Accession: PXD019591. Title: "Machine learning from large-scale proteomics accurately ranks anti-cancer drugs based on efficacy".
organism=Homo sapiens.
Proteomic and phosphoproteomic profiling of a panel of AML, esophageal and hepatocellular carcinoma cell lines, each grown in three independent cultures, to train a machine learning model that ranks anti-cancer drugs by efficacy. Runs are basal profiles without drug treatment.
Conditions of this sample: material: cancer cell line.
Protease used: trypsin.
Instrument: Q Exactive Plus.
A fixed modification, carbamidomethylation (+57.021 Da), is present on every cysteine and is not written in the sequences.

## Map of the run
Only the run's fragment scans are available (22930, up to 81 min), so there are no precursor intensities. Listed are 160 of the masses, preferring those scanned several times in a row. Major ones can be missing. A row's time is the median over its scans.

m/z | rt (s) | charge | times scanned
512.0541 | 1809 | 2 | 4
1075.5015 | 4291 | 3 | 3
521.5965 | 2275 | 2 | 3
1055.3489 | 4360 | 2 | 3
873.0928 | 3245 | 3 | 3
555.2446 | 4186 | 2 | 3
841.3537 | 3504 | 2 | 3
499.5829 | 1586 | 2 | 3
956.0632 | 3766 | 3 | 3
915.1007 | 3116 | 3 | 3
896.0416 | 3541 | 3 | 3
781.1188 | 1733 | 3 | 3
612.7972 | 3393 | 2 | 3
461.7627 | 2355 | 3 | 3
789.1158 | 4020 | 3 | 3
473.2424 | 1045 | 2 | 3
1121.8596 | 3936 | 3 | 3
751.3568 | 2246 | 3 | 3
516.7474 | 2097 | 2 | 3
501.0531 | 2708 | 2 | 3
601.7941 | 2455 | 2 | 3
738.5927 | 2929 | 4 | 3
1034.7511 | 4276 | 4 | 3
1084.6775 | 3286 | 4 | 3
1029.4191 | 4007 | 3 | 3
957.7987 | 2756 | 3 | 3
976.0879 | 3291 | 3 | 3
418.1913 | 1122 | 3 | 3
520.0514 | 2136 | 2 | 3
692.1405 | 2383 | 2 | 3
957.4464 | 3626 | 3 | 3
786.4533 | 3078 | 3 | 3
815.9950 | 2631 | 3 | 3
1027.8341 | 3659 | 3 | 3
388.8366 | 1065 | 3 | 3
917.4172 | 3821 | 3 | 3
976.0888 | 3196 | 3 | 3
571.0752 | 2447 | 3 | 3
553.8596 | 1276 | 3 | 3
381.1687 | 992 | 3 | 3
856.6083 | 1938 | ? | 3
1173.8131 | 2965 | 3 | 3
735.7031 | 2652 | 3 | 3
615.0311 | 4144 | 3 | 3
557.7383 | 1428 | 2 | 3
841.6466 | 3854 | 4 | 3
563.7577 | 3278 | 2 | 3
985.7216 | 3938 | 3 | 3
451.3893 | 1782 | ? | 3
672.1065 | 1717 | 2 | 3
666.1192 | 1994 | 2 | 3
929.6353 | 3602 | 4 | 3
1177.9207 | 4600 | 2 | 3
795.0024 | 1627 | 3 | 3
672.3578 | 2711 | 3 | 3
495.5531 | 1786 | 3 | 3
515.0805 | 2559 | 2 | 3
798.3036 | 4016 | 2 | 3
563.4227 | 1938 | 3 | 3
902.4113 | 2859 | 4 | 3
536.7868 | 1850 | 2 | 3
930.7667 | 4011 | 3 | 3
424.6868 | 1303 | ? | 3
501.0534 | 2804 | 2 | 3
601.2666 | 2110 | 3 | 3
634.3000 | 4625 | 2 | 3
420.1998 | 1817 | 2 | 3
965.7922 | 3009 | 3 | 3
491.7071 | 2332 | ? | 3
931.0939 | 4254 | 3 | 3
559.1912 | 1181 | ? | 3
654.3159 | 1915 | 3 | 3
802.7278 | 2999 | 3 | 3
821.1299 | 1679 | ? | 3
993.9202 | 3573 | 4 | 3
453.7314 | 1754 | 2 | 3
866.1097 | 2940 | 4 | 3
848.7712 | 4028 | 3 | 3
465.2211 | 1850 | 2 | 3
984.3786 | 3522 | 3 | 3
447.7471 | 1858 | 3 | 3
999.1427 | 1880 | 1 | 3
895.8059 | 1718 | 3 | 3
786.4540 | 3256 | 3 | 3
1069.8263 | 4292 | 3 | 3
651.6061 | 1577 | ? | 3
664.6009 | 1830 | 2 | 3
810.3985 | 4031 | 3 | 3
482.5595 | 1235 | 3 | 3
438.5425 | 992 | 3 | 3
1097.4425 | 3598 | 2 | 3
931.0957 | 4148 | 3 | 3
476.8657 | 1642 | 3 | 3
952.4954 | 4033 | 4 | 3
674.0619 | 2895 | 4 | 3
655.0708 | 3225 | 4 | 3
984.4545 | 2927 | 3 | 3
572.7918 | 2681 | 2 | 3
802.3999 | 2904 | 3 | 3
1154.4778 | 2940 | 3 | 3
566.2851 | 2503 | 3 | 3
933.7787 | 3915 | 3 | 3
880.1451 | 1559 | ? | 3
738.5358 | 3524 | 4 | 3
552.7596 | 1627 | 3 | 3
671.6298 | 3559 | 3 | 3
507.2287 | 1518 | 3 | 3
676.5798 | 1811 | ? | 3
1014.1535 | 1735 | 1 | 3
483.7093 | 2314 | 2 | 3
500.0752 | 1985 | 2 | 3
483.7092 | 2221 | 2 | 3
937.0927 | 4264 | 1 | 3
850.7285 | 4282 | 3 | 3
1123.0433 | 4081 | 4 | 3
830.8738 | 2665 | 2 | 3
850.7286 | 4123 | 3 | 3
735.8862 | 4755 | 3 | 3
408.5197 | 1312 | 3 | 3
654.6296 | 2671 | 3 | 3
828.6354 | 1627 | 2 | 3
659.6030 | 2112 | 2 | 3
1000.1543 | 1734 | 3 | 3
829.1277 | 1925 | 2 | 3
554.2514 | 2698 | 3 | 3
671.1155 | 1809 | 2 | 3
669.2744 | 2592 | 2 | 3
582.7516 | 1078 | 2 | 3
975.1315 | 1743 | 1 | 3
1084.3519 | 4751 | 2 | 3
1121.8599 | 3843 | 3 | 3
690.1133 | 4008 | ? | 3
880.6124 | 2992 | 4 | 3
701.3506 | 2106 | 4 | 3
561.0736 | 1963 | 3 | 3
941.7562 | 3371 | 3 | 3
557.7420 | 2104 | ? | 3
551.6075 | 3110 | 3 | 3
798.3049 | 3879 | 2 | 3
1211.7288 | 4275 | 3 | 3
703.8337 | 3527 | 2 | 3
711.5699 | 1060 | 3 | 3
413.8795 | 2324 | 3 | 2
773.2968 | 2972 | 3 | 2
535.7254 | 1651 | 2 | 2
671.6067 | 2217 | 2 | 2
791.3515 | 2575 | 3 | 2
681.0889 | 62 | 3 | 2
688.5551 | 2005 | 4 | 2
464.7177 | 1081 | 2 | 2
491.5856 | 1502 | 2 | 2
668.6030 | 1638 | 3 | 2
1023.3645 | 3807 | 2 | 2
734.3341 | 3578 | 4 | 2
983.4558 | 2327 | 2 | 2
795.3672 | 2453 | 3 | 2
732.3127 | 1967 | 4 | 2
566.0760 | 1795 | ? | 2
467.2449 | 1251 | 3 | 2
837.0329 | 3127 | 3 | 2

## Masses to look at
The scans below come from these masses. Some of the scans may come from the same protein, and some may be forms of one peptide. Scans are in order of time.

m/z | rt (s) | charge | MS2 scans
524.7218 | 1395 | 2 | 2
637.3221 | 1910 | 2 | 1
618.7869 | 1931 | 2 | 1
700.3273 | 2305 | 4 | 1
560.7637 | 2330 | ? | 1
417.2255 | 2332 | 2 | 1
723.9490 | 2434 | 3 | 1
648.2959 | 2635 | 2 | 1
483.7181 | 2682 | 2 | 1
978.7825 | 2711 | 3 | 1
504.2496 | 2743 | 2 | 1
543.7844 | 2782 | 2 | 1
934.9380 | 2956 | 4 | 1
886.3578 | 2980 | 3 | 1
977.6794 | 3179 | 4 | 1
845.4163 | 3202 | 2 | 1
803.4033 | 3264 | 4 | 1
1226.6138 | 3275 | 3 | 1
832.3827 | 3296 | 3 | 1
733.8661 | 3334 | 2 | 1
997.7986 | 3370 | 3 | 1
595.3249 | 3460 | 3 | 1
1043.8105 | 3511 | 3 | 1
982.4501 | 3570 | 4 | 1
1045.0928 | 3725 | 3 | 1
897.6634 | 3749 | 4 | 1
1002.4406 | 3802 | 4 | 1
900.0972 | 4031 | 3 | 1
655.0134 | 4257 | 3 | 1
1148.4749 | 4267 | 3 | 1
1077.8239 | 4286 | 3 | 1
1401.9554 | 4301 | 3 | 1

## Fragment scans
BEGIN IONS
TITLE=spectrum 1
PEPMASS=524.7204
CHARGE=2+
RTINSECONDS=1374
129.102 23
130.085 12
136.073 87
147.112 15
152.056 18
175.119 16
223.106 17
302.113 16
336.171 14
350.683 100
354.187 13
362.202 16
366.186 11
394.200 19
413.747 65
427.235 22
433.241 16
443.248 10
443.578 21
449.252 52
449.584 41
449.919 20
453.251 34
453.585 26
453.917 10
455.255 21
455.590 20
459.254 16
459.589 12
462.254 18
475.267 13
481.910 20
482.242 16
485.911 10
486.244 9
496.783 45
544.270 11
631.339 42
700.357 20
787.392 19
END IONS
Putative peptide: YSS(ph)PTAGSAK, 98%
Identified fragments: 147.112 y1 | 362.202 y4 | 433.241 y5 | 631.339 y7 | 129.102 y1-H2O | 130.085 y1-NH3 | 700.357 y8-H3PO4 | 350.683 y8-H3PO4++ | 787.392 y9-H3PO4 | 394.200 y9-H3PO4++ | 223.106 a2 | 136.073 imm(Y)

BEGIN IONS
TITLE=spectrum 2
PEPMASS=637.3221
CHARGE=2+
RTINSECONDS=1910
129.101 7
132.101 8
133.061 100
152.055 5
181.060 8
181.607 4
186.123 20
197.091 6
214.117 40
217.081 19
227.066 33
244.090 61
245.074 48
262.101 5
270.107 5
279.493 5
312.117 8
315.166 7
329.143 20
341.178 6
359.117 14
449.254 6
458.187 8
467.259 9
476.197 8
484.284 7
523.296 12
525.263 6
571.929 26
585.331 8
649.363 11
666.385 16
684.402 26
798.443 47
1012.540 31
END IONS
Putative peptide: no peptide assigned

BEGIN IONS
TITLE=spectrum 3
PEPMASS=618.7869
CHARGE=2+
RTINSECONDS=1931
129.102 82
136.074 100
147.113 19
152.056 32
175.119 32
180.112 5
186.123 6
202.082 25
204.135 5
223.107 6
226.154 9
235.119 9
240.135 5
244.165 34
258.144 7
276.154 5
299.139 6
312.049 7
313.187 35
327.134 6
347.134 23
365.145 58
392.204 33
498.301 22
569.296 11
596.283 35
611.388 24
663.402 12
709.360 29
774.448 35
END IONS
Putative peptide: NSYYIGKS(ph)PK, 99%
Identified fragments: 147.113 y1 | 244.165 y2 | 596.283 y5 | 709.360 y6 | 202.082 b2 | 365.145 b3 | 129.102 y1-H2O | 226.154 y2-H2O | 313.187 y3-H3PO4 | 498.301 y5-H3PO4 | 611.388 y6-H3PO4 | 774.448 y7-H3PO4 | 347.134 b3-H2O | 186.123 internal GK | 299.139 internal YY-CO | 327.134 internal YY | 136.074 imm(Y)

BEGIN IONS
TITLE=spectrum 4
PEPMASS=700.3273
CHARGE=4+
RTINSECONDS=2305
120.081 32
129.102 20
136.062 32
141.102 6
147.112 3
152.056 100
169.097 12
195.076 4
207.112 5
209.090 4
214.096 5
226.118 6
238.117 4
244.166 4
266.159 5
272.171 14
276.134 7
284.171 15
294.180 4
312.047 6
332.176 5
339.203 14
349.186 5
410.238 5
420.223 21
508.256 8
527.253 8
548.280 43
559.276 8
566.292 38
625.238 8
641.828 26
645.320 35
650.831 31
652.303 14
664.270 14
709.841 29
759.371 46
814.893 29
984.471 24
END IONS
Putative peptide: SS(ph)PIAQPASSFQVETASQGHSISHHK, 60% / S(ph)SPIAQPASSFQVETASQGHSISHHK, 25%
The site of the modification is ambiguous.
Identified fragments (top candidate): 147.112 y1 | 284.171 y2 | 508.256 y4 | 559.276 y10++ | 645.320 y12++ | 709.841 y13++ | 759.371 y14++ | 664.270 b6 | 129.102 y1-H2O | 266.159 y2-H2O | 814.893 y15-NH3++ | 566.292 b6-H3PO4 | 410.238 internal PIAQ | 120.081 imm(F)

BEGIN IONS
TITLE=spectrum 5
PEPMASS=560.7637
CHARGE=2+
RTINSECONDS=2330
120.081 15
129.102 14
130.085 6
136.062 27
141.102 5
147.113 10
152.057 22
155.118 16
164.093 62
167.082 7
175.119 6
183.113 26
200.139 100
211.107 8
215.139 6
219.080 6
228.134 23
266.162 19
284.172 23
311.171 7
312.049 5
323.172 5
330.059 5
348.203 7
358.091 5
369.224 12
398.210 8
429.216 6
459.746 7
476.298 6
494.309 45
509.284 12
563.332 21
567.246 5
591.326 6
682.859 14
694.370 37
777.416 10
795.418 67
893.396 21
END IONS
Putative peptide: NLTMS(ph)PLHK, 99%
Identified fragments: 147.113 y1 | 284.172 y2 | 494.309 y4 | 893.396 y7 | 228.134 b2 | 129.102 y1-H2O | 130.085 y1-NH3 | 266.162 y2-H2O | 476.298 y4-H2O | 563.332 y5-H3PO4 | 694.370 y6-H3PO4 | 795.418 y7-H3PO4 | 398.210 y7-H3PO4++ | 211.107 b2-NH3 | 311.171 b3-H2O | 200.139 a2 | 215.139 internal LT | 348.203 internal PLH

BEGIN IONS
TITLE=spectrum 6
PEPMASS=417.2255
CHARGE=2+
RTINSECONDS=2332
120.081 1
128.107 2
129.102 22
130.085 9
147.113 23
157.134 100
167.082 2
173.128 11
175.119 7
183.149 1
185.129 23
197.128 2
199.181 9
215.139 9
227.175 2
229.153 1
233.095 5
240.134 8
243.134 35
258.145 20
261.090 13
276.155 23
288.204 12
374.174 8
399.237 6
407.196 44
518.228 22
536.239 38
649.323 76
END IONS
Putative peptide: ALIEMEK, 90%
Identified fragments: 147.113 y1 | 276.155 y2 | 407.196 y3 | 536.239 y4 | 649.323 y5 | 185.129 b2 | 129.102 y1-H2O | 130.085 y1-NH3 | 258.145 y2-H2O | 518.228 y4-H2O | 157.134 a2 | 199.181 internal LI-CO | 215.139 internal IE-CO | 227.175 internal LI | 233.095 internal EM-CO | 243.134 internal IE | 261.090 internal EM | 374.174 internal IEM

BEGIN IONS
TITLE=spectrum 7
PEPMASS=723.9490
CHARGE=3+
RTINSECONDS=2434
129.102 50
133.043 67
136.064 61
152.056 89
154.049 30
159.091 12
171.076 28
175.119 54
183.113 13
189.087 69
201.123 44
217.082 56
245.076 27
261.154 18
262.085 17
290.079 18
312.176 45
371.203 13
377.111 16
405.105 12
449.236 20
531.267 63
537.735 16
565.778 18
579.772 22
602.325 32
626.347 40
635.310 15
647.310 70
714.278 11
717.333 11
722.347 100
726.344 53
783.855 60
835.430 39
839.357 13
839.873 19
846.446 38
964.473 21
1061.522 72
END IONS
Putative peptide: SECEDGTYS(ph)PEISWHHR, 99%
Identified fragments: 175.119 y1 | 312.176 y2 | 449.236 y3 | 635.310 y4 | 722.347 y5 | 835.430 y6 | 964.473 y7 | 1061.522 y8 | 531.267 y8++ | 217.082 b2 | 377.111 b3 | 565.778 y9-H3PO4++ | 647.310 y10-H3PO4++ | 726.344 y12-H3PO4++ | 783.855 y13-H3PO4++ | 189.087 a2 | 183.113 internal IS-H2O | 201.123 internal IS | 245.076 internal ED | 262.085 internal EC-CO | 290.079 internal EC | 405.105 internal CED | 133.043 imm(C(cam)) | 159.091 imm(W)

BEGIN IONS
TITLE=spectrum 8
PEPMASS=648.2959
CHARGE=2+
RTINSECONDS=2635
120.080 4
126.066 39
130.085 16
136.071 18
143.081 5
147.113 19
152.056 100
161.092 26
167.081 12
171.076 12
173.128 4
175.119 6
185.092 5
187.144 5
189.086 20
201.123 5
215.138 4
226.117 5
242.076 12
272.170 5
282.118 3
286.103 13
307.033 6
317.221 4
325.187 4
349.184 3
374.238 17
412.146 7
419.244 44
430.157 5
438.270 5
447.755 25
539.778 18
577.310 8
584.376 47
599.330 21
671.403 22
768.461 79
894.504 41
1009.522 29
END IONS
Putative peptide: TSDGS(ph)PSPLGGIK, 99%
Identified fragments: 147.113 y1 | 317.221 y3 | 374.238 y4 | 584.376 y6 | 671.403 y7 | 768.461 y8 | 189.086 b2 | 130.085 y1-NH3 | 419.244 y9-H3PO4++ | 894.504 y10-H3PO4 | 447.755 y10-H3PO4++ | 1009.522 y11-H3PO4 | 171.076 b2-H2O | 286.103 b3-H2O | 430.157 b5-H3PO4 | 161.092 a2 | 167.081 internal PS-H2O | 185.092 internal PS | 325.187 internal PLGG | 438.270 internal PLGGI

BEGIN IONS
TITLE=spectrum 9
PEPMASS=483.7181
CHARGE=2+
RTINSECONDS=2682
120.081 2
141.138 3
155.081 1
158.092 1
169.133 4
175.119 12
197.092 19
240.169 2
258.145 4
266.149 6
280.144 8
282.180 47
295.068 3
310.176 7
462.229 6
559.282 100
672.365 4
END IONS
Putative peptide: (ac)-AT(ph)LPSAER, 99%
Identified fragments: 175.119 y1 | 462.229 y4 | 559.282 y5 | 280.144 y5++ | 672.365 y6 | 295.068 b2 | 158.092 y1-NH3 | 197.092 b2-H3PO4 | 310.176 b3-H3PO4

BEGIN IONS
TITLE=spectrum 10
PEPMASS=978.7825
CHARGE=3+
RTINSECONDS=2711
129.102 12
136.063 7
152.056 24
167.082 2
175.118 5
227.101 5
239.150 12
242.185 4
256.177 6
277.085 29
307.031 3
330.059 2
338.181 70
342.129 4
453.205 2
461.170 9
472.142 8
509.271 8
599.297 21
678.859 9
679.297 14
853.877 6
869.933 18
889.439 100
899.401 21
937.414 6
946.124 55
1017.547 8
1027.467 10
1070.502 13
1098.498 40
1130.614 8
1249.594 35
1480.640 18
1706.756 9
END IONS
Putative peptide: VRPMDGQDQAPSES(ph)PELKPLPEDYR, 70% / VRPMDGQDQAPS(ph)ESPELKPLPEDYR, 30%
The site of the modification is ambiguous.
Identified fragments (top candidate): 175.118 y1 | 338.181 y2 | 453.205 y3 | 679.297 y5 | 889.439 y7 | 1017.547 y8 | 509.271 y8++ | 1130.614 y9 | 678.859 y11++ | 256.177 b2 | 599.297 b5 | 899.401 b8 | 1027.467 b9 | 1098.498 b10 | 869.933 y15-H3PO4++ | 239.150 b2-NH3 | 1480.640 b14-H3PO4 | 1706.756 b16-H3PO4 | 853.877 b16-H3PO4++ | 1070.502 a10 | 946.124 parent-H3PO4+++ | 227.101 internal PE | 242.185 internal LK | 342.129 internal PED

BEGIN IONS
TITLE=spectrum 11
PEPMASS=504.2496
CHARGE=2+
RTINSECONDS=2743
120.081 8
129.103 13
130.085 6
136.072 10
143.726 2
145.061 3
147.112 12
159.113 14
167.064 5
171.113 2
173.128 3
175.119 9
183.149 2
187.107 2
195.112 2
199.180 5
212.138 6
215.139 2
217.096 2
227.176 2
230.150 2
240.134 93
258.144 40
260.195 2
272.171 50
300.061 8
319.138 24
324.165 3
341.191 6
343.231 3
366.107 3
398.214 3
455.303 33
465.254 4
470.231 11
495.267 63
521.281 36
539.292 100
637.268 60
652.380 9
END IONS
Putative peptide: GSLLPTS(ph)PR, 95%
Identified fragments: 175.119 y1 | 272.171 y2 | 637.268 y5 | 319.138 y5++ | 145.061 b2 | 258.144 b3 | 341.191 y3-H3PO4 | 539.292 y5-H3PO4 | 652.380 y6-H3PO4 | 240.134 b3-H2O | 230.150 a3 | 199.180 internal LL-CO | 227.176 internal LL | 366.107 internal PTS(ph)

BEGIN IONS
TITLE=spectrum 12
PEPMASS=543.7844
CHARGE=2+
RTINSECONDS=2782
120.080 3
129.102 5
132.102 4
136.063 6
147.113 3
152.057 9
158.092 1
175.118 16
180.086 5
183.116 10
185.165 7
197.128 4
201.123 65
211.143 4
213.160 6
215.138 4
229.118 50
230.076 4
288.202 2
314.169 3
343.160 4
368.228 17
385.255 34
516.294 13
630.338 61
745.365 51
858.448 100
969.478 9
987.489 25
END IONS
Putative peptide: VELDNMPLR, 99%
Identified fragments: 175.118 y1 | 288.202 y2 | 385.255 y3 | 516.294 y4 | 630.338 y5 | 745.365 y6 | 858.448 y7 | 987.489 y8 | 229.118 b2 | 158.092 y1-NH3 | 368.228 y3-NH3 | 969.478 y8-H2O | 201.123 a2 | 211.143 internal PL | 230.076 internal DN | 343.160 internal LDN

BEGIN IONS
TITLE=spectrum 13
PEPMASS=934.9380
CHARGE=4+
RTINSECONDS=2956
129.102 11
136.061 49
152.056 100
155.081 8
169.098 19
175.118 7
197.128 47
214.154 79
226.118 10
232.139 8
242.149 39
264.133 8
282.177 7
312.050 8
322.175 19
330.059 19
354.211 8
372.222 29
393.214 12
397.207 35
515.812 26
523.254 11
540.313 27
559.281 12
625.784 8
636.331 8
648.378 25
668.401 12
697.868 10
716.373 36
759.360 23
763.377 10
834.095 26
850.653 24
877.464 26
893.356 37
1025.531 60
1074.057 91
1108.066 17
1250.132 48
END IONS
Putative peptide: QLPALDGSLM(ox)GPES(ph)PPAQEEEAPVS(ph)PHKKPAPQK, 55%
Identified fragments: 372.222 y3 | 540.313 y5 | 668.401 y6 | 515.812 y9++ | 242.149 b2 | 129.102 y1-H2O | 354.211 y3-H2O | 648.378 y12-H3PO4++ | 1025.531 y19-H3PO4++ | 1074.057 y20-H3PO4++ | 322.175 b3-NH3 | 393.214 b4-NH3 | 877.464 b9-H2O | 214.154 a2 | 155.081 internal GP | 169.098 internal PA | 197.128 internal PV | 226.118 internal PQ | 397.207 internal PALD

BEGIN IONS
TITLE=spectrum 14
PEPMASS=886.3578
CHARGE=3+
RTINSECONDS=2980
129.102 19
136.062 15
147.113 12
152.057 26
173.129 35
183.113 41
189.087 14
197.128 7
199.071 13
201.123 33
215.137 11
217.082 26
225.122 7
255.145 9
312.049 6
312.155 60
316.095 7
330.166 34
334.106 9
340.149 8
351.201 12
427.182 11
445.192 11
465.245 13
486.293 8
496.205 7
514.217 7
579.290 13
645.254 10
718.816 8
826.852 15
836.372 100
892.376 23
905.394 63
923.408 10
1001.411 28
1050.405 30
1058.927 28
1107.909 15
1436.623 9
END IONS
Putative peptide: ISELDSMMSESDNSKS(ph)PCNNGFK, 50% / ISELDSMMSESDNS(ph)KSPCNNGFK, 25% / ISELDSMMSES(ph)DNSKSPCNNGFK, 20%
The site of the modification is ambiguous.
Identified fragments (top candidate): 147.113 y1 | 351.201 y3 | 465.245 y4 | 579.290 y5 | 836.372 y7 | 1050.405 y18++ | 1107.909 y19++ | 201.123 b2 | 330.166 b3 | 129.102 y1-H2O | 905.394 y8-H3PO4 | 1436.623 y13-H3PO4 | 718.816 y13-H3PO4++ | 826.852 y15-H3PO4++ | 892.376 y16-H3PO4++ | 1001.411 y18-H3PO4++ | 1058.927 y19-H3PO4++ | 183.113 b2-H2O | 312.155 b3-H2O | 173.129 a2 | 189.087 internal SE-CO | 199.071 internal SE-H2O | 217.082 internal SE | 316.095 internal DSM-H2O | 334.106 internal DSM | 445.192 internal SELD

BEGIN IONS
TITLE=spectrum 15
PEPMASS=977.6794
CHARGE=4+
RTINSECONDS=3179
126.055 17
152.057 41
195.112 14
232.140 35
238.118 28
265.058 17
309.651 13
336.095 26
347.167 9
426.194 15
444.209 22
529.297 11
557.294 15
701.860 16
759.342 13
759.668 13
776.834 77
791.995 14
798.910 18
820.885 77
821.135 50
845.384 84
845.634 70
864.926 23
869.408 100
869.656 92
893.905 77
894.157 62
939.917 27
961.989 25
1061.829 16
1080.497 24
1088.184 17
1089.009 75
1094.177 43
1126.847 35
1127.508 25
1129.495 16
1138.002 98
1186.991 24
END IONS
Putative peptide: S(ph)PAPPPPAVFPAARPEPGDGLSS(ph)PAGGSYETGDRDDGR, 45% / S(ph)PAPPPPAVFPAARPEPGDGLS(ph)SPAGGSYETGDRDDGR, 10%
The site of the modification is ambiguous.
Identified fragments (top candidate): 232.140 y2 | 347.167 y3 | 309.651 y5++ | 776.834 y15++ | 1126.847 y33+++ | 893.905 y35++++ | 265.058 b2 | 336.095 b3 | 939.917 y19-H3PO4++ | 238.118 b3-H3PO4 | 894.157 y35++++ iso1

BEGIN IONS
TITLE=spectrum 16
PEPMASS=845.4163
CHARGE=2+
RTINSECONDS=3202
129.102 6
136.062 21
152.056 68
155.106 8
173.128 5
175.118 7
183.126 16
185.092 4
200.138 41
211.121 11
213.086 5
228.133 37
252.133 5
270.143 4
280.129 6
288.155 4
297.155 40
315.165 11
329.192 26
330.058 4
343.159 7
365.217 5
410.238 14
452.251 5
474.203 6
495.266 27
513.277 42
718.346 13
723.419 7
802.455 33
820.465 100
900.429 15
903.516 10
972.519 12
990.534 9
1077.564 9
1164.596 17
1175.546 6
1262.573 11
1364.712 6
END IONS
Putative peptide: NLSLSSST(ph)PPLPSPGR, 90% / NLSLSSS(ph)TPPLPSPGR, 5%
The site of the modification is ambiguous.
Identified fragments (top candidate): 175.118 y1 | 329.192 y3 | 513.277 y5 | 723.419 y7 | 820.465 y8 | 1175.546 y11 | 1262.573 y12 | 228.133 b2 | 315.165 b3 | 495.266 y5-H2O | 802.455 y8-H2O | 452.251 y9-H3PO4++ | 990.534 y10-H3PO4 | 1077.564 y11-H3PO4 | 1164.596 y12-H3PO4 | 1364.712 y14-H3PO4 | 297.155 b3-H2O | 410.238 b4-H2O | 200.138 a2 | 185.092 internal PS | 270.143 internal SLS-H2O | 288.155 internal SLS

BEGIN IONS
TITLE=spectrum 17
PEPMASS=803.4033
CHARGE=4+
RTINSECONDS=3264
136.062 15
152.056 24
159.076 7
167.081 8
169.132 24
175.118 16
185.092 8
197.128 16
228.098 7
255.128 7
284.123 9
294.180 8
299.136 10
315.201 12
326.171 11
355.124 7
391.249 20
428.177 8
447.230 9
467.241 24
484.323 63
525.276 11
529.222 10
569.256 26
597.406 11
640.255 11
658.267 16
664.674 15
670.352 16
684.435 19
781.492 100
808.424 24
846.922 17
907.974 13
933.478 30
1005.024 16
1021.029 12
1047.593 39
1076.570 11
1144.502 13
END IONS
Putative peptide: LVNTLNTIPSLGQS(ph)PGPVVVSNNSSAHGSQR, 30% / LVNT(ph)LNTIPSLGQSPGPVVVSNNSSAHGSQR, 10% / LVNTLNTIPS(ph)LGQSPGPVVVSNNSSAHGSQR, 10% / LVNTLNT(ph)IPSLGQSPGPVVVSNNSSAHGSQR, 10%
The site of the modification is ambiguous.
Identified fragments (top candidate): 175.118 y1 | 447.230 y4 | 1144.502 y11 | 846.922 y17++

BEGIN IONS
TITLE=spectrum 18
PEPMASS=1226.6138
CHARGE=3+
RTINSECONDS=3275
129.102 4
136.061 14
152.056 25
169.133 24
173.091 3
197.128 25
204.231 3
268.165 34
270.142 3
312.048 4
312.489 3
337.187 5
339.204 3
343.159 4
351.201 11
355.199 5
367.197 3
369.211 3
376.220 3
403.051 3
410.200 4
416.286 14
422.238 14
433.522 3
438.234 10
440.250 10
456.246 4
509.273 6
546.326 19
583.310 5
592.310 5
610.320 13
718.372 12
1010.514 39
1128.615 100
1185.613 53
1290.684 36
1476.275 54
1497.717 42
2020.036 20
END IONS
Putative peptide: TAPVASTPSSTPIPALS(ph)PPTKVPEPNENVGDAVQTK, 90%
Identified fragments: 376.220 y3 | 546.326 y5 | 718.372 y7 | 1497.717 y14 | 2020.036 y19 | 1010.514 y19++ | 173.091 b2 | 270.142 b3 | 369.211 b4 | 440.250 b5 | 129.102 y1-H2O | 1185.613 y23-H3PO4++ | 1290.684 y25-H3PO4++ | 351.201 b4-H2O | 422.238 b5-H2O | 509.273 b6-H2O | 610.320 b7-H2O | 169.133 internal PV-CO | 197.128 internal PV | 268.165 internal APV | 339.204 internal APVA | 343.159 internal ENV | 355.199 internal PVAS | 456.246 internal PVAST | 583.310 internal PSSTPI

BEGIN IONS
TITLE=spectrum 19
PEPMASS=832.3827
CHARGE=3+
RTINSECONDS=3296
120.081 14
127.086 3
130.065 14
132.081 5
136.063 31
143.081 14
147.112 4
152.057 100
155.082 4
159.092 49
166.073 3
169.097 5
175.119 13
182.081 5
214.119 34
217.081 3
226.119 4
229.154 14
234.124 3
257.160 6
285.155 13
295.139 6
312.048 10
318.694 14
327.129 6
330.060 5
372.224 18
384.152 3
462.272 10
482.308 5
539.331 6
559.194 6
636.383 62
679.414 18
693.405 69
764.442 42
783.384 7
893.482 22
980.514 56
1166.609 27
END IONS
Putative peptide: AAAAPGAS(ph)PSPGGDAAWSEAGPGPRPL, 55% / AAAAPGASPS(ph)PGGDAAWSEAGPGPRPL, 35%
The site of the modification is ambiguous.
Identified fragments (top candidate): 229.154 y2 | 482.308 y4 | 539.331 y5 | 636.383 y6 | 318.694 y6++ | 693.405 y7 | 764.442 y8 | 893.482 y9 | 980.514 y10 | 143.081 b2 | 214.119 b3 | 285.155 b4 | 257.160 a4 | 127.086 internal PG-CO | 155.082 internal PG | 169.097 internal AP | 217.081 internal SE | 226.119 internal APG | 327.129 internal PGGD | 159.092 imm(W)

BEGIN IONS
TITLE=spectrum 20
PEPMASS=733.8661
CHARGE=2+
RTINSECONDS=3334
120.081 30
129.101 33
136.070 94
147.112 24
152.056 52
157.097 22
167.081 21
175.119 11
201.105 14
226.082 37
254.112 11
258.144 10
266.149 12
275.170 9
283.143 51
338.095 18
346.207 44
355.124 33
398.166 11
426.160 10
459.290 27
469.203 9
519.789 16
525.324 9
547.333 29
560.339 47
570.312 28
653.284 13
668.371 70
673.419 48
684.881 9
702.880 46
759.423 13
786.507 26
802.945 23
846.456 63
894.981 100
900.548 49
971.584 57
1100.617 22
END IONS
Putative peptide: AS(ph)QEANLLTLAQK, 99%
Identified fragments: 147.112 y1 | 275.170 y2 | 346.207 y3 | 459.290 y4 | 560.339 y5 | 673.419 y6 | 786.507 y7 | 900.548 y8 | 971.584 y9 | 1100.617 y10 | 129.101 y1-H2O | 258.144 y2-NH3 | 398.166 b4-H3PO4 | 469.203 b5-H3PO4 | 684.881 parent-H3PO4++

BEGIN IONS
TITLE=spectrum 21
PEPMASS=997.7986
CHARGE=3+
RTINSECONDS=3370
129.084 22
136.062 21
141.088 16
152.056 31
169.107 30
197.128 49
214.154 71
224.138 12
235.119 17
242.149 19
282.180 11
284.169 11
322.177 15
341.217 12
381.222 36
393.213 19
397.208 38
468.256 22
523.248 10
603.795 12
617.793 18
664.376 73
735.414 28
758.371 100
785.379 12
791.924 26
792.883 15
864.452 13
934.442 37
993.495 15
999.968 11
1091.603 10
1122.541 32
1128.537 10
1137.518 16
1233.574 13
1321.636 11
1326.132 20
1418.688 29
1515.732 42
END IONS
Putative peptide: QLPALDGSLMGPES(ph)PPAQEEEAPVSPHK, 99%
Identified fragments: 284.169 y2 | 381.222 y3 | 468.256 y4 | 664.376 y6 | 735.414 y7 | 864.452 y8 | 993.495 y9 | 1122.541 y10 | 1321.636 y12 | 1418.688 y13 | 1515.732 y14 | 758.371 y14++ | 242.149 b2 | 1233.574 y11-NH3 | 792.883 y15-H3PO4++ | 934.442 y18-H3PO4++ | 999.968 y19-H3PO4++ | 1128.537 y22-H3PO4++ | 224.138 b2-H2O | 322.177 b3-NH3 | 393.213 b4-NH3 | 214.154 a2 | 197.128 internal PV | 235.119 internal PH | 282.180 internal LPA | 397.208 internal PALD | 523.248 internal PPAQE

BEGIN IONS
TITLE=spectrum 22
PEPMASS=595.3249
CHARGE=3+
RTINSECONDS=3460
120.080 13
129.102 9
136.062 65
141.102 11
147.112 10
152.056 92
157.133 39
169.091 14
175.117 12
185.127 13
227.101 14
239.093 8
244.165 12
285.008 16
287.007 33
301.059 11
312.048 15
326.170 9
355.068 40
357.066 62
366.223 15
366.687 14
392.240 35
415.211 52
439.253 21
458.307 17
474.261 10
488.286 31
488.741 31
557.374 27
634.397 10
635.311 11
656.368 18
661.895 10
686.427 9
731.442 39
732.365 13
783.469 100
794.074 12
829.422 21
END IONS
Putative peptide: AIISTSTIPAPPPIT(ph)PK, 90%
Identified fragments: 147.112 y1 | 244.165 y2 | 635.311 y5 | 732.365 y6 | 366.687 y6++ | 829.422 y7 | 415.211 y7++ | 185.127 b2 | 129.102 y1-H2O | 731.442 y7-H3PO4 | 366.223 y7-H3PO4++ | 157.133 a2

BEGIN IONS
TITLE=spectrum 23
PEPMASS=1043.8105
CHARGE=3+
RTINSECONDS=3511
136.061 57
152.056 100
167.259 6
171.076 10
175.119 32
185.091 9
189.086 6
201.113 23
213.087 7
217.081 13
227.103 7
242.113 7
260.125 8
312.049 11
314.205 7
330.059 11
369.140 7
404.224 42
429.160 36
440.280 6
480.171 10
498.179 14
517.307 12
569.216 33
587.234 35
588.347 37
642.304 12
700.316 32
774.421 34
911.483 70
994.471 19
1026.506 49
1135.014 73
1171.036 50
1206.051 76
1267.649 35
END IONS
Putative peptide: ETDTSALAAGSSQEVT(ph)YAQLDHWALTQR, 35% / ETDTSALAAGS(ph)SQEVTYAQLDHWALTQR, 25% / ETDTSALAAGSS(ph)QEVTYAQLDHWALTQR, 20% / ETDTSALAAGSSQEVTY(ph)AQLDHWALTQR, 10%
The site of the modification is ambiguous.
Identified fragments (top candidate): 175.119 y1 | 404.224 y3 | 517.307 y4 | 588.347 y5 | 774.421 y6 | 911.483 y7 | 1026.506 y8 | 1267.649 y10 | 1171.036 y20++ | 213.087 b2-H2O | 429.160 b4-H2O | 587.234 b6-H2O | 700.316 b7-H2O | 171.076 internal TS-H2O | 189.086 internal TS | 217.081 internal TD | 242.113 internal TSA-H2O | 260.125 internal TSA

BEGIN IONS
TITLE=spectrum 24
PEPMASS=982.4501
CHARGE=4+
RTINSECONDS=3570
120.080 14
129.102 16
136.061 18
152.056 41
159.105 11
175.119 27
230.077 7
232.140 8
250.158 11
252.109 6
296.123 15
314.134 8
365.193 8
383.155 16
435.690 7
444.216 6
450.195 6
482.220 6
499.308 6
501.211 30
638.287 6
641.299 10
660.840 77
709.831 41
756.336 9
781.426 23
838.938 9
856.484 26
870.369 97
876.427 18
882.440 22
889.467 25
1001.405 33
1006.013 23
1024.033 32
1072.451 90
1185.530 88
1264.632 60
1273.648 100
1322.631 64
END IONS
Putative peptide: HNLFEDNMALPSES(ph)VSSLTDLKPPTGSNQAS(ph)PARR, 20% / HNLFEDNMALPS(ph)ESVSSLTDLKPPTGSNQAS(ph)PARR, 15% / HNLFEDNMALPSESVS(ph)SLTDLKPPTGSNQAS(ph)PARR, 15% / HNLFEDNMALPSESVSS(ph)LTDLKPPTGSNQAS(ph)PARR, 10%
The site of the modification is ambiguous.
Identified fragments (top candidate): 175.119 y1 | 499.308 y4 | 250.158 y4++ | 709.831 y13++ | 252.109 b2 | 365.193 b3 | 641.299 b5 | 756.336 b6 | 870.369 b7 | 435.690 b7++ | 1001.405 b8 | 501.211 b8++ | 1072.451 b9 | 1185.530 b10 | 660.840 y13-H3PO4++ | 781.426 y15-H3PO4++ | 838.938 y16-H3PO4++ | 889.467 y17-H3PO4++ | 1322.631 y25-H3PO4++ | 230.077 internal DN | 296.123 internal PSE-H2O | 314.134 internal PSE | 120.080 imm(F)

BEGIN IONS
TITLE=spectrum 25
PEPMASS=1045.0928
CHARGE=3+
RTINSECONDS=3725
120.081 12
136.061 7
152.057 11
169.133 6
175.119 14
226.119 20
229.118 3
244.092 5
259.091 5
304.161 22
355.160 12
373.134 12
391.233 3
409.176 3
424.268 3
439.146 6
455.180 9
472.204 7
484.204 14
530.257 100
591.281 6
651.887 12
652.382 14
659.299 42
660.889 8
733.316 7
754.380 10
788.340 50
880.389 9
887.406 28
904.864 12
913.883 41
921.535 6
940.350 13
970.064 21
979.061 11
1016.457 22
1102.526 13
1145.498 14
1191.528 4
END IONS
Putative peptide: QDEVFGGFVTEPQEES(ph)EEEVEEPEER, 98%
Identified fragments: 175.119 y1 | 304.161 y2 | 530.257 y4 | 659.299 y5 | 788.340 y6 | 887.406 y7 | 1016.457 y8 | 1145.498 y9 | 244.092 b2 | 373.134 b3 | 472.204 b4 | 733.316 b7 | 880.389 b8 | 913.883 y15-H3PO4++ | 455.180 b4-NH3 | 1191.528 b11-H2O | 226.119 internal PQ | 229.118 internal EV | 259.091 internal EE | 355.160 internal EPQ | 484.204 internal EPQE | 120.081 imm(F)

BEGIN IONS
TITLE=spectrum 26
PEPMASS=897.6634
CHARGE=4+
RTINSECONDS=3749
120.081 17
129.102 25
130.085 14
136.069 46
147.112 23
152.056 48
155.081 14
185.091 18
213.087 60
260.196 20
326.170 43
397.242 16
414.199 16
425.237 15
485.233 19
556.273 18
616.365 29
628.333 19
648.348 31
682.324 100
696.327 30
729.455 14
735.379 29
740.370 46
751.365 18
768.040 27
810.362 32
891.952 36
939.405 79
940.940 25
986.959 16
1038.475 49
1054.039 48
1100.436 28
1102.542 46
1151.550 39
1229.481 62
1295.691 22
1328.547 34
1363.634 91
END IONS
Putative peptide: KEELGASS(ph)PSYGPPNLGFVDS(ph)PSSGTHLGGLELK, 50% / KEELGAS(ph)SPSYGPPNLGFVDS(ph)PSSGTHLGGLELK, 20% / KEELGASSPS(ph)YGPPNLGFVDS(ph)PSSGTHLGGLELK, 10%
The site of the modification is ambiguous.
Identified fragments (top candidate): 147.112 y1 | 260.196 y2 | 616.365 y6 | 729.455 y7 | 1295.691 y13 | 648.348 y13++ | 940.940 y18++ | 1151.550 y22++ | 768.040 y22+++ | 628.333 b6 | 129.102 y1-H2O | 130.085 y1-NH3 | 740.370 y15-H3PO4++ | 891.952 y18-H3PO4++ | 1054.039 y21-H3PO4++ | 185.091 b3-H2O++ | 120.081 imm(F)

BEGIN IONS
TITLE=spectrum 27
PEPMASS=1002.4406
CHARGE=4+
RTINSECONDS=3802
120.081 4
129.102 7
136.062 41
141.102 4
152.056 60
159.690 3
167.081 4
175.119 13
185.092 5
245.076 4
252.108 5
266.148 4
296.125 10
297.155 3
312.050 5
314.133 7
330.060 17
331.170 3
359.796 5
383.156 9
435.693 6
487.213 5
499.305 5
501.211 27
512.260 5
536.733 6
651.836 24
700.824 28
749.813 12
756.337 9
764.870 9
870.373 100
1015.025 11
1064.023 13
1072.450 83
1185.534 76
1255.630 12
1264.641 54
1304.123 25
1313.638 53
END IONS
Putative peptide: HNLFEDNMALPS(ph)ESVSSLTDLKPPTGS(ph)NQAS(ph)PARR, 15% / HNLFEDNMALPSES(ph)VSSLTDLKPPTGS(ph)NQAS(ph)PARR, 15% / HNLFEDNMALPSESVS(ph)SLTDLKPPTGS(ph)NQAS(ph)PARR, 10% / HNLFEDNMALPSESVSS(ph)LTDLKPPTGS(ph)NQAS(ph)PARR, 10%
The site of the modification is ambiguous.
Identified fragments (top candidate): 175.119 y1 | 499.305 y4 | 749.813 y13++ | 252.108 b2 | 512.260 b4 | 756.337 b6 | 870.373 b7 | 435.693 b7++ | 501.211 b8++ | 1072.450 b9 | 536.733 b9++ | 1185.534 b10 | 700.824 y13-H3PO4++ | 764.870 y14-H3PO4++ | 245.076 internal ED | 120.081 imm(F)

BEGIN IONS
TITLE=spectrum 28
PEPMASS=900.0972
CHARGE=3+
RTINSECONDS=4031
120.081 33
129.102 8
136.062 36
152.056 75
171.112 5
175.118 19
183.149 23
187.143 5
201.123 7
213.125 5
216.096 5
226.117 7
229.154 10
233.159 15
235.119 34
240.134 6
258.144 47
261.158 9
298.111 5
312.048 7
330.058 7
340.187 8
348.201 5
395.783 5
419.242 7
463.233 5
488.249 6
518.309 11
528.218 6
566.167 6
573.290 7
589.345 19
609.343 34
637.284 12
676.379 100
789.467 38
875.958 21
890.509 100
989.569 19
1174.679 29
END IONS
Putative peptide: SGLFTNTEPHSIT(ph)EDVTISAVMLR, 55% / SGLFTNTEPHS(ph)ITEDVTISAVMLR, 35%
The site of the modification is ambiguous.
Identified fragments (top candidate): 175.118 y1 | 419.242 y3 | 518.309 y4 | 589.345 y5 | 676.379 y6 | 789.467 y7 | 890.509 y8 | 989.569 y9 | 258.144 b3 | 875.958 y16-H3PO4++ | 240.134 b3-H2O | 488.249 b5-H2O | 171.112 internal GL | 201.123 internal SI | 216.096 internal TN | 235.119 internal PH | 261.158 internal LF | 120.081 imm(F)

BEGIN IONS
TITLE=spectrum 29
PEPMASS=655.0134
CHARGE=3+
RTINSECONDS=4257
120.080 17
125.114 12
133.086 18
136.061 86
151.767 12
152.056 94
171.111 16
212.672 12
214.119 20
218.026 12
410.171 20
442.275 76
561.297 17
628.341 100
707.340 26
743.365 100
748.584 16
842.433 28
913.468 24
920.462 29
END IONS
Putative peptide: no peptide assigned

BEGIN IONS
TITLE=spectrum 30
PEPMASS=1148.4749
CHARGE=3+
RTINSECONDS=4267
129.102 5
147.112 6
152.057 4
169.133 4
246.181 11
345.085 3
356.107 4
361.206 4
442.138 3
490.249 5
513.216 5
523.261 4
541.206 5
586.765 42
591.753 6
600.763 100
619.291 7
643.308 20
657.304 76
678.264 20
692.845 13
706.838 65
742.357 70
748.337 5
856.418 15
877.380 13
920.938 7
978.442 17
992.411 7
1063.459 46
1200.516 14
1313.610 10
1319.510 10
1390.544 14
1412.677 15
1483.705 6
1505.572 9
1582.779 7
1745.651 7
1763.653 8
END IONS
Putative peptide: no peptide assigned

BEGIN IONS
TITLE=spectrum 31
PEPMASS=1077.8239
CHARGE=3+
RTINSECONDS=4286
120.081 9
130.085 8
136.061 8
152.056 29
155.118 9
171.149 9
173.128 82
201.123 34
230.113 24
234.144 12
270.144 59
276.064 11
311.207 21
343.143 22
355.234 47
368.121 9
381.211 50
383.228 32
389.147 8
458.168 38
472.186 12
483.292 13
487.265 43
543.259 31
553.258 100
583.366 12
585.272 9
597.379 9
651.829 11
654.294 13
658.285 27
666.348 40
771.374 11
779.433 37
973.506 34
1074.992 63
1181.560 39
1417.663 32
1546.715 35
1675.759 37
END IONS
Putative peptide: TVS(ph)LCDITITQMLEEDSNQGHLIGDFSK, 95%
Identified fragments: 234.144 y2 | 381.211 y3 | 553.258 y5 | 666.348 y6 | 779.433 y7 | 973.506 y9 | 487.265 y9++ | 651.829 y12++ | 1417.663 y13 | 1546.715 y14 | 1675.759 y15 | 1074.992 y19++ | 201.123 b2 | 368.121 b3 | 130.085 y1-NH3 | 270.144 b3-H3PO4 | 383.228 b4-H3PO4 | 543.259 b5-H3PO4 | 658.285 b6-H3PO4 | 771.374 b7-H3PO4 | 173.128 a2 | 230.113 internal TQ | 276.064 internal CD | 389.147 internal LCD | 120.081 imm(F)

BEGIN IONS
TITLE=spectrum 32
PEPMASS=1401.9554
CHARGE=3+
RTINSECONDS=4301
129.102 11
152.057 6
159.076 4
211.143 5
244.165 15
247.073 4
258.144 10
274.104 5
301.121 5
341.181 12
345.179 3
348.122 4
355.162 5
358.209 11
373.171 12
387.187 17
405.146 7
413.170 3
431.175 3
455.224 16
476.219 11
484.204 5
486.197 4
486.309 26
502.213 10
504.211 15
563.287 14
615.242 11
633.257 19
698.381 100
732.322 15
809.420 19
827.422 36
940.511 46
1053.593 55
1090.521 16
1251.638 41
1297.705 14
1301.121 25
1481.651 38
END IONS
Putative peptide: MDTGVEVSDIGSQDAPIILS(ph)DS(ph)EEEEMIILEPDKNPK, 70% / MDTGVEVSDIGS(ph)QDAPIILSDS(ph)EEEEMIILEPDKNPK, 5% / MDTGVEVSDIGS(ph)QDAPIILS(ph)DSEEEEMIILEPDKNPK, 5%
The site of the modification is ambiguous.
Identified fragments (top candidate): 244.165 y2 | 358.209 y3 | 486.309 y4 | 698.381 y6 | 827.422 y7 | 940.511 y8 | 1053.593 y9 | 1297.705 y11 | 247.073 b2 | 348.122 b3 | 405.146 b4 | 504.211 b5 | 633.257 b6 | 732.322 b7 | 129.102 y1-H2O | 341.181 y3-NH3 | 809.420 y7-H2O | 1301.121 y22-H3PO4++ | 486.197 b5-H2O | 615.242 b6-H2O | 476.219 a5 | 159.076 internal TG | 211.143 internal PI | 258.144 internal TGV | 274.104 internal DTG | 373.171 internal DTGV | 387.187 internal TGVE | 431.175 internal EVSD | 455.224 internal PDKN

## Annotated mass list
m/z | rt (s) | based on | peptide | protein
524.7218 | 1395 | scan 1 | YSS(ph)PTAGSAK | RBL1
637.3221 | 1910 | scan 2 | unassigned | -
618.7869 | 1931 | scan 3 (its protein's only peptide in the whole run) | NSYYIGKS(ph)PK | ATAD5 (rests on one peptide)
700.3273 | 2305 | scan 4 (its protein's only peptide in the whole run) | SS(ph)PIAQPASSFQVETASQGHSISHHK (site uncertain) | XRN1 (or a close relative) (rests on one peptide)
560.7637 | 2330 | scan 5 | NLTMS(ph)PLHK | KMT2D
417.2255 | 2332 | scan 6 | ALIEMEK | NONO
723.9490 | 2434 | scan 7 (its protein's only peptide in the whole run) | SECEDGTYS(ph)PEISWHHR | PTDSS1 (rests on one peptide)
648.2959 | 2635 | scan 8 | TSDGS(ph)PSPLGGIK | XRN2
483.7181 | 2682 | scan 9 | (ac)-AT(ph)LPSAER | DOCK8
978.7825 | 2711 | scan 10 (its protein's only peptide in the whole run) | VRPMDGQDQAPSES(ph)PELKPLPEDYR (site uncertain) | AFF1 (rests on one peptide)
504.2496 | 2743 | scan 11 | GSLLPTS(ph)PR | BRD8 (or a close relative)
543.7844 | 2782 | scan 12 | VELDNMPLR | NONO
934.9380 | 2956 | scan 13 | QLPALDGSLM(ox)GPES(ph)PPAQEEEAPVS(ph)PHKKPAPQK (uncertain) | KRI1, if the peptide is right
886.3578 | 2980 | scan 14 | ISELDSMMSESDNSKS(ph)PCNNGFK (site uncertain) | OBI1
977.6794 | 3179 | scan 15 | S(ph)PAPPPPAVFPAARPEPGDGLSS(ph)PAGGSYETGDRDDGR (only a guess) | MEF2D, if the peptide is right
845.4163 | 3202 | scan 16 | NLSLSSST(ph)PPLPSPGR (site uncertain) | WIPF1
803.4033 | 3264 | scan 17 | LVNTLNTIPSLGQS(ph)PGPVVVSNNSSAHGSQR (only a guess) | POGZ, if the peptide is right
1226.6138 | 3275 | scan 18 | TAPVASTPSSTPIPALS(ph)PPTKVPEPNENVGDAVQTK | POGZ
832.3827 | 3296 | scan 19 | AAAAPGAS(ph)PSPGGDAAWSEAGPGPRPL (site uncertain) | MSH6
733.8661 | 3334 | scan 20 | AS(ph)QEANLLTLAQK | MIDEAS
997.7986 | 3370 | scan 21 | QLPALDGSLMGPES(ph)PPAQEEEAPVSPHK | KRI1
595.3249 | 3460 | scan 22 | AIISTSTIPAPPPIT(ph)PK | MIDEAS
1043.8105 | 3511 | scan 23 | ETDTSALAAGSSQEVT(ph)YAQLDHWALTQR (site uncertain) | LAIR1
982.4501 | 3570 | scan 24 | HNLFEDNMALPSES(ph)VSSLTDLKPPTGSNQAS(ph)PARR (only a guess) | NIBAN1, if the peptide is right
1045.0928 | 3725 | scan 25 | QDEVFGGFVTEPQEES(ph)EEEVEEPEER | G3BP1
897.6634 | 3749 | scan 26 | KEELGASS(ph)PSYGPPNLGFVDS(ph)PSSGTHLGGLELK (site uncertain) | KMT2D
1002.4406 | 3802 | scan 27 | HNLFEDNMALPS(ph)ESVSSLTDLKPPTGS(ph)NQAS(ph)PARR (only a guess) | NIBAN1, if the peptide is right
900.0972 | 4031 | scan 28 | SGLFTNTEPHSIT(ph)EDVTISAVMLR (site uncertain) | NUP107
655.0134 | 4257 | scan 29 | unassigned | -
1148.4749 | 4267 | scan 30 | unassigned | -
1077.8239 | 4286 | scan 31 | TVS(ph)LCDITITQMLEEDSNQGHLIGDFSK | CDC25C
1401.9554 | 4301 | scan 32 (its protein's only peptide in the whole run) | MDTGVEVSDIGSQDAPIILS(ph)DS(ph)EEEEMIILEPDKNPK (uncertain) | EXOSC9, if the peptide is right (rests on one peptide)

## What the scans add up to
- Scans 5 and 26: 2 peptides of Histone-lysine N-methyltransferase 2D (KMT2D, O14686). These scans cover residues 1602-1610 and 2289-2322 of its 5537 residues.
- Scans 6 and 12: 2 peptides of Non-POU domain-containing octamer-binding protein (NONO, Q15233). These scans cover residues 127-135 and 273-279 of its 471 residues.
- Scans 20 and 22: 2 peptides of Mitotic deacetylase-associated SANT domain protein (MIDEAS, Q6PJG2). These scans cover residues 460-472 and 673-689 of its 1045 residues.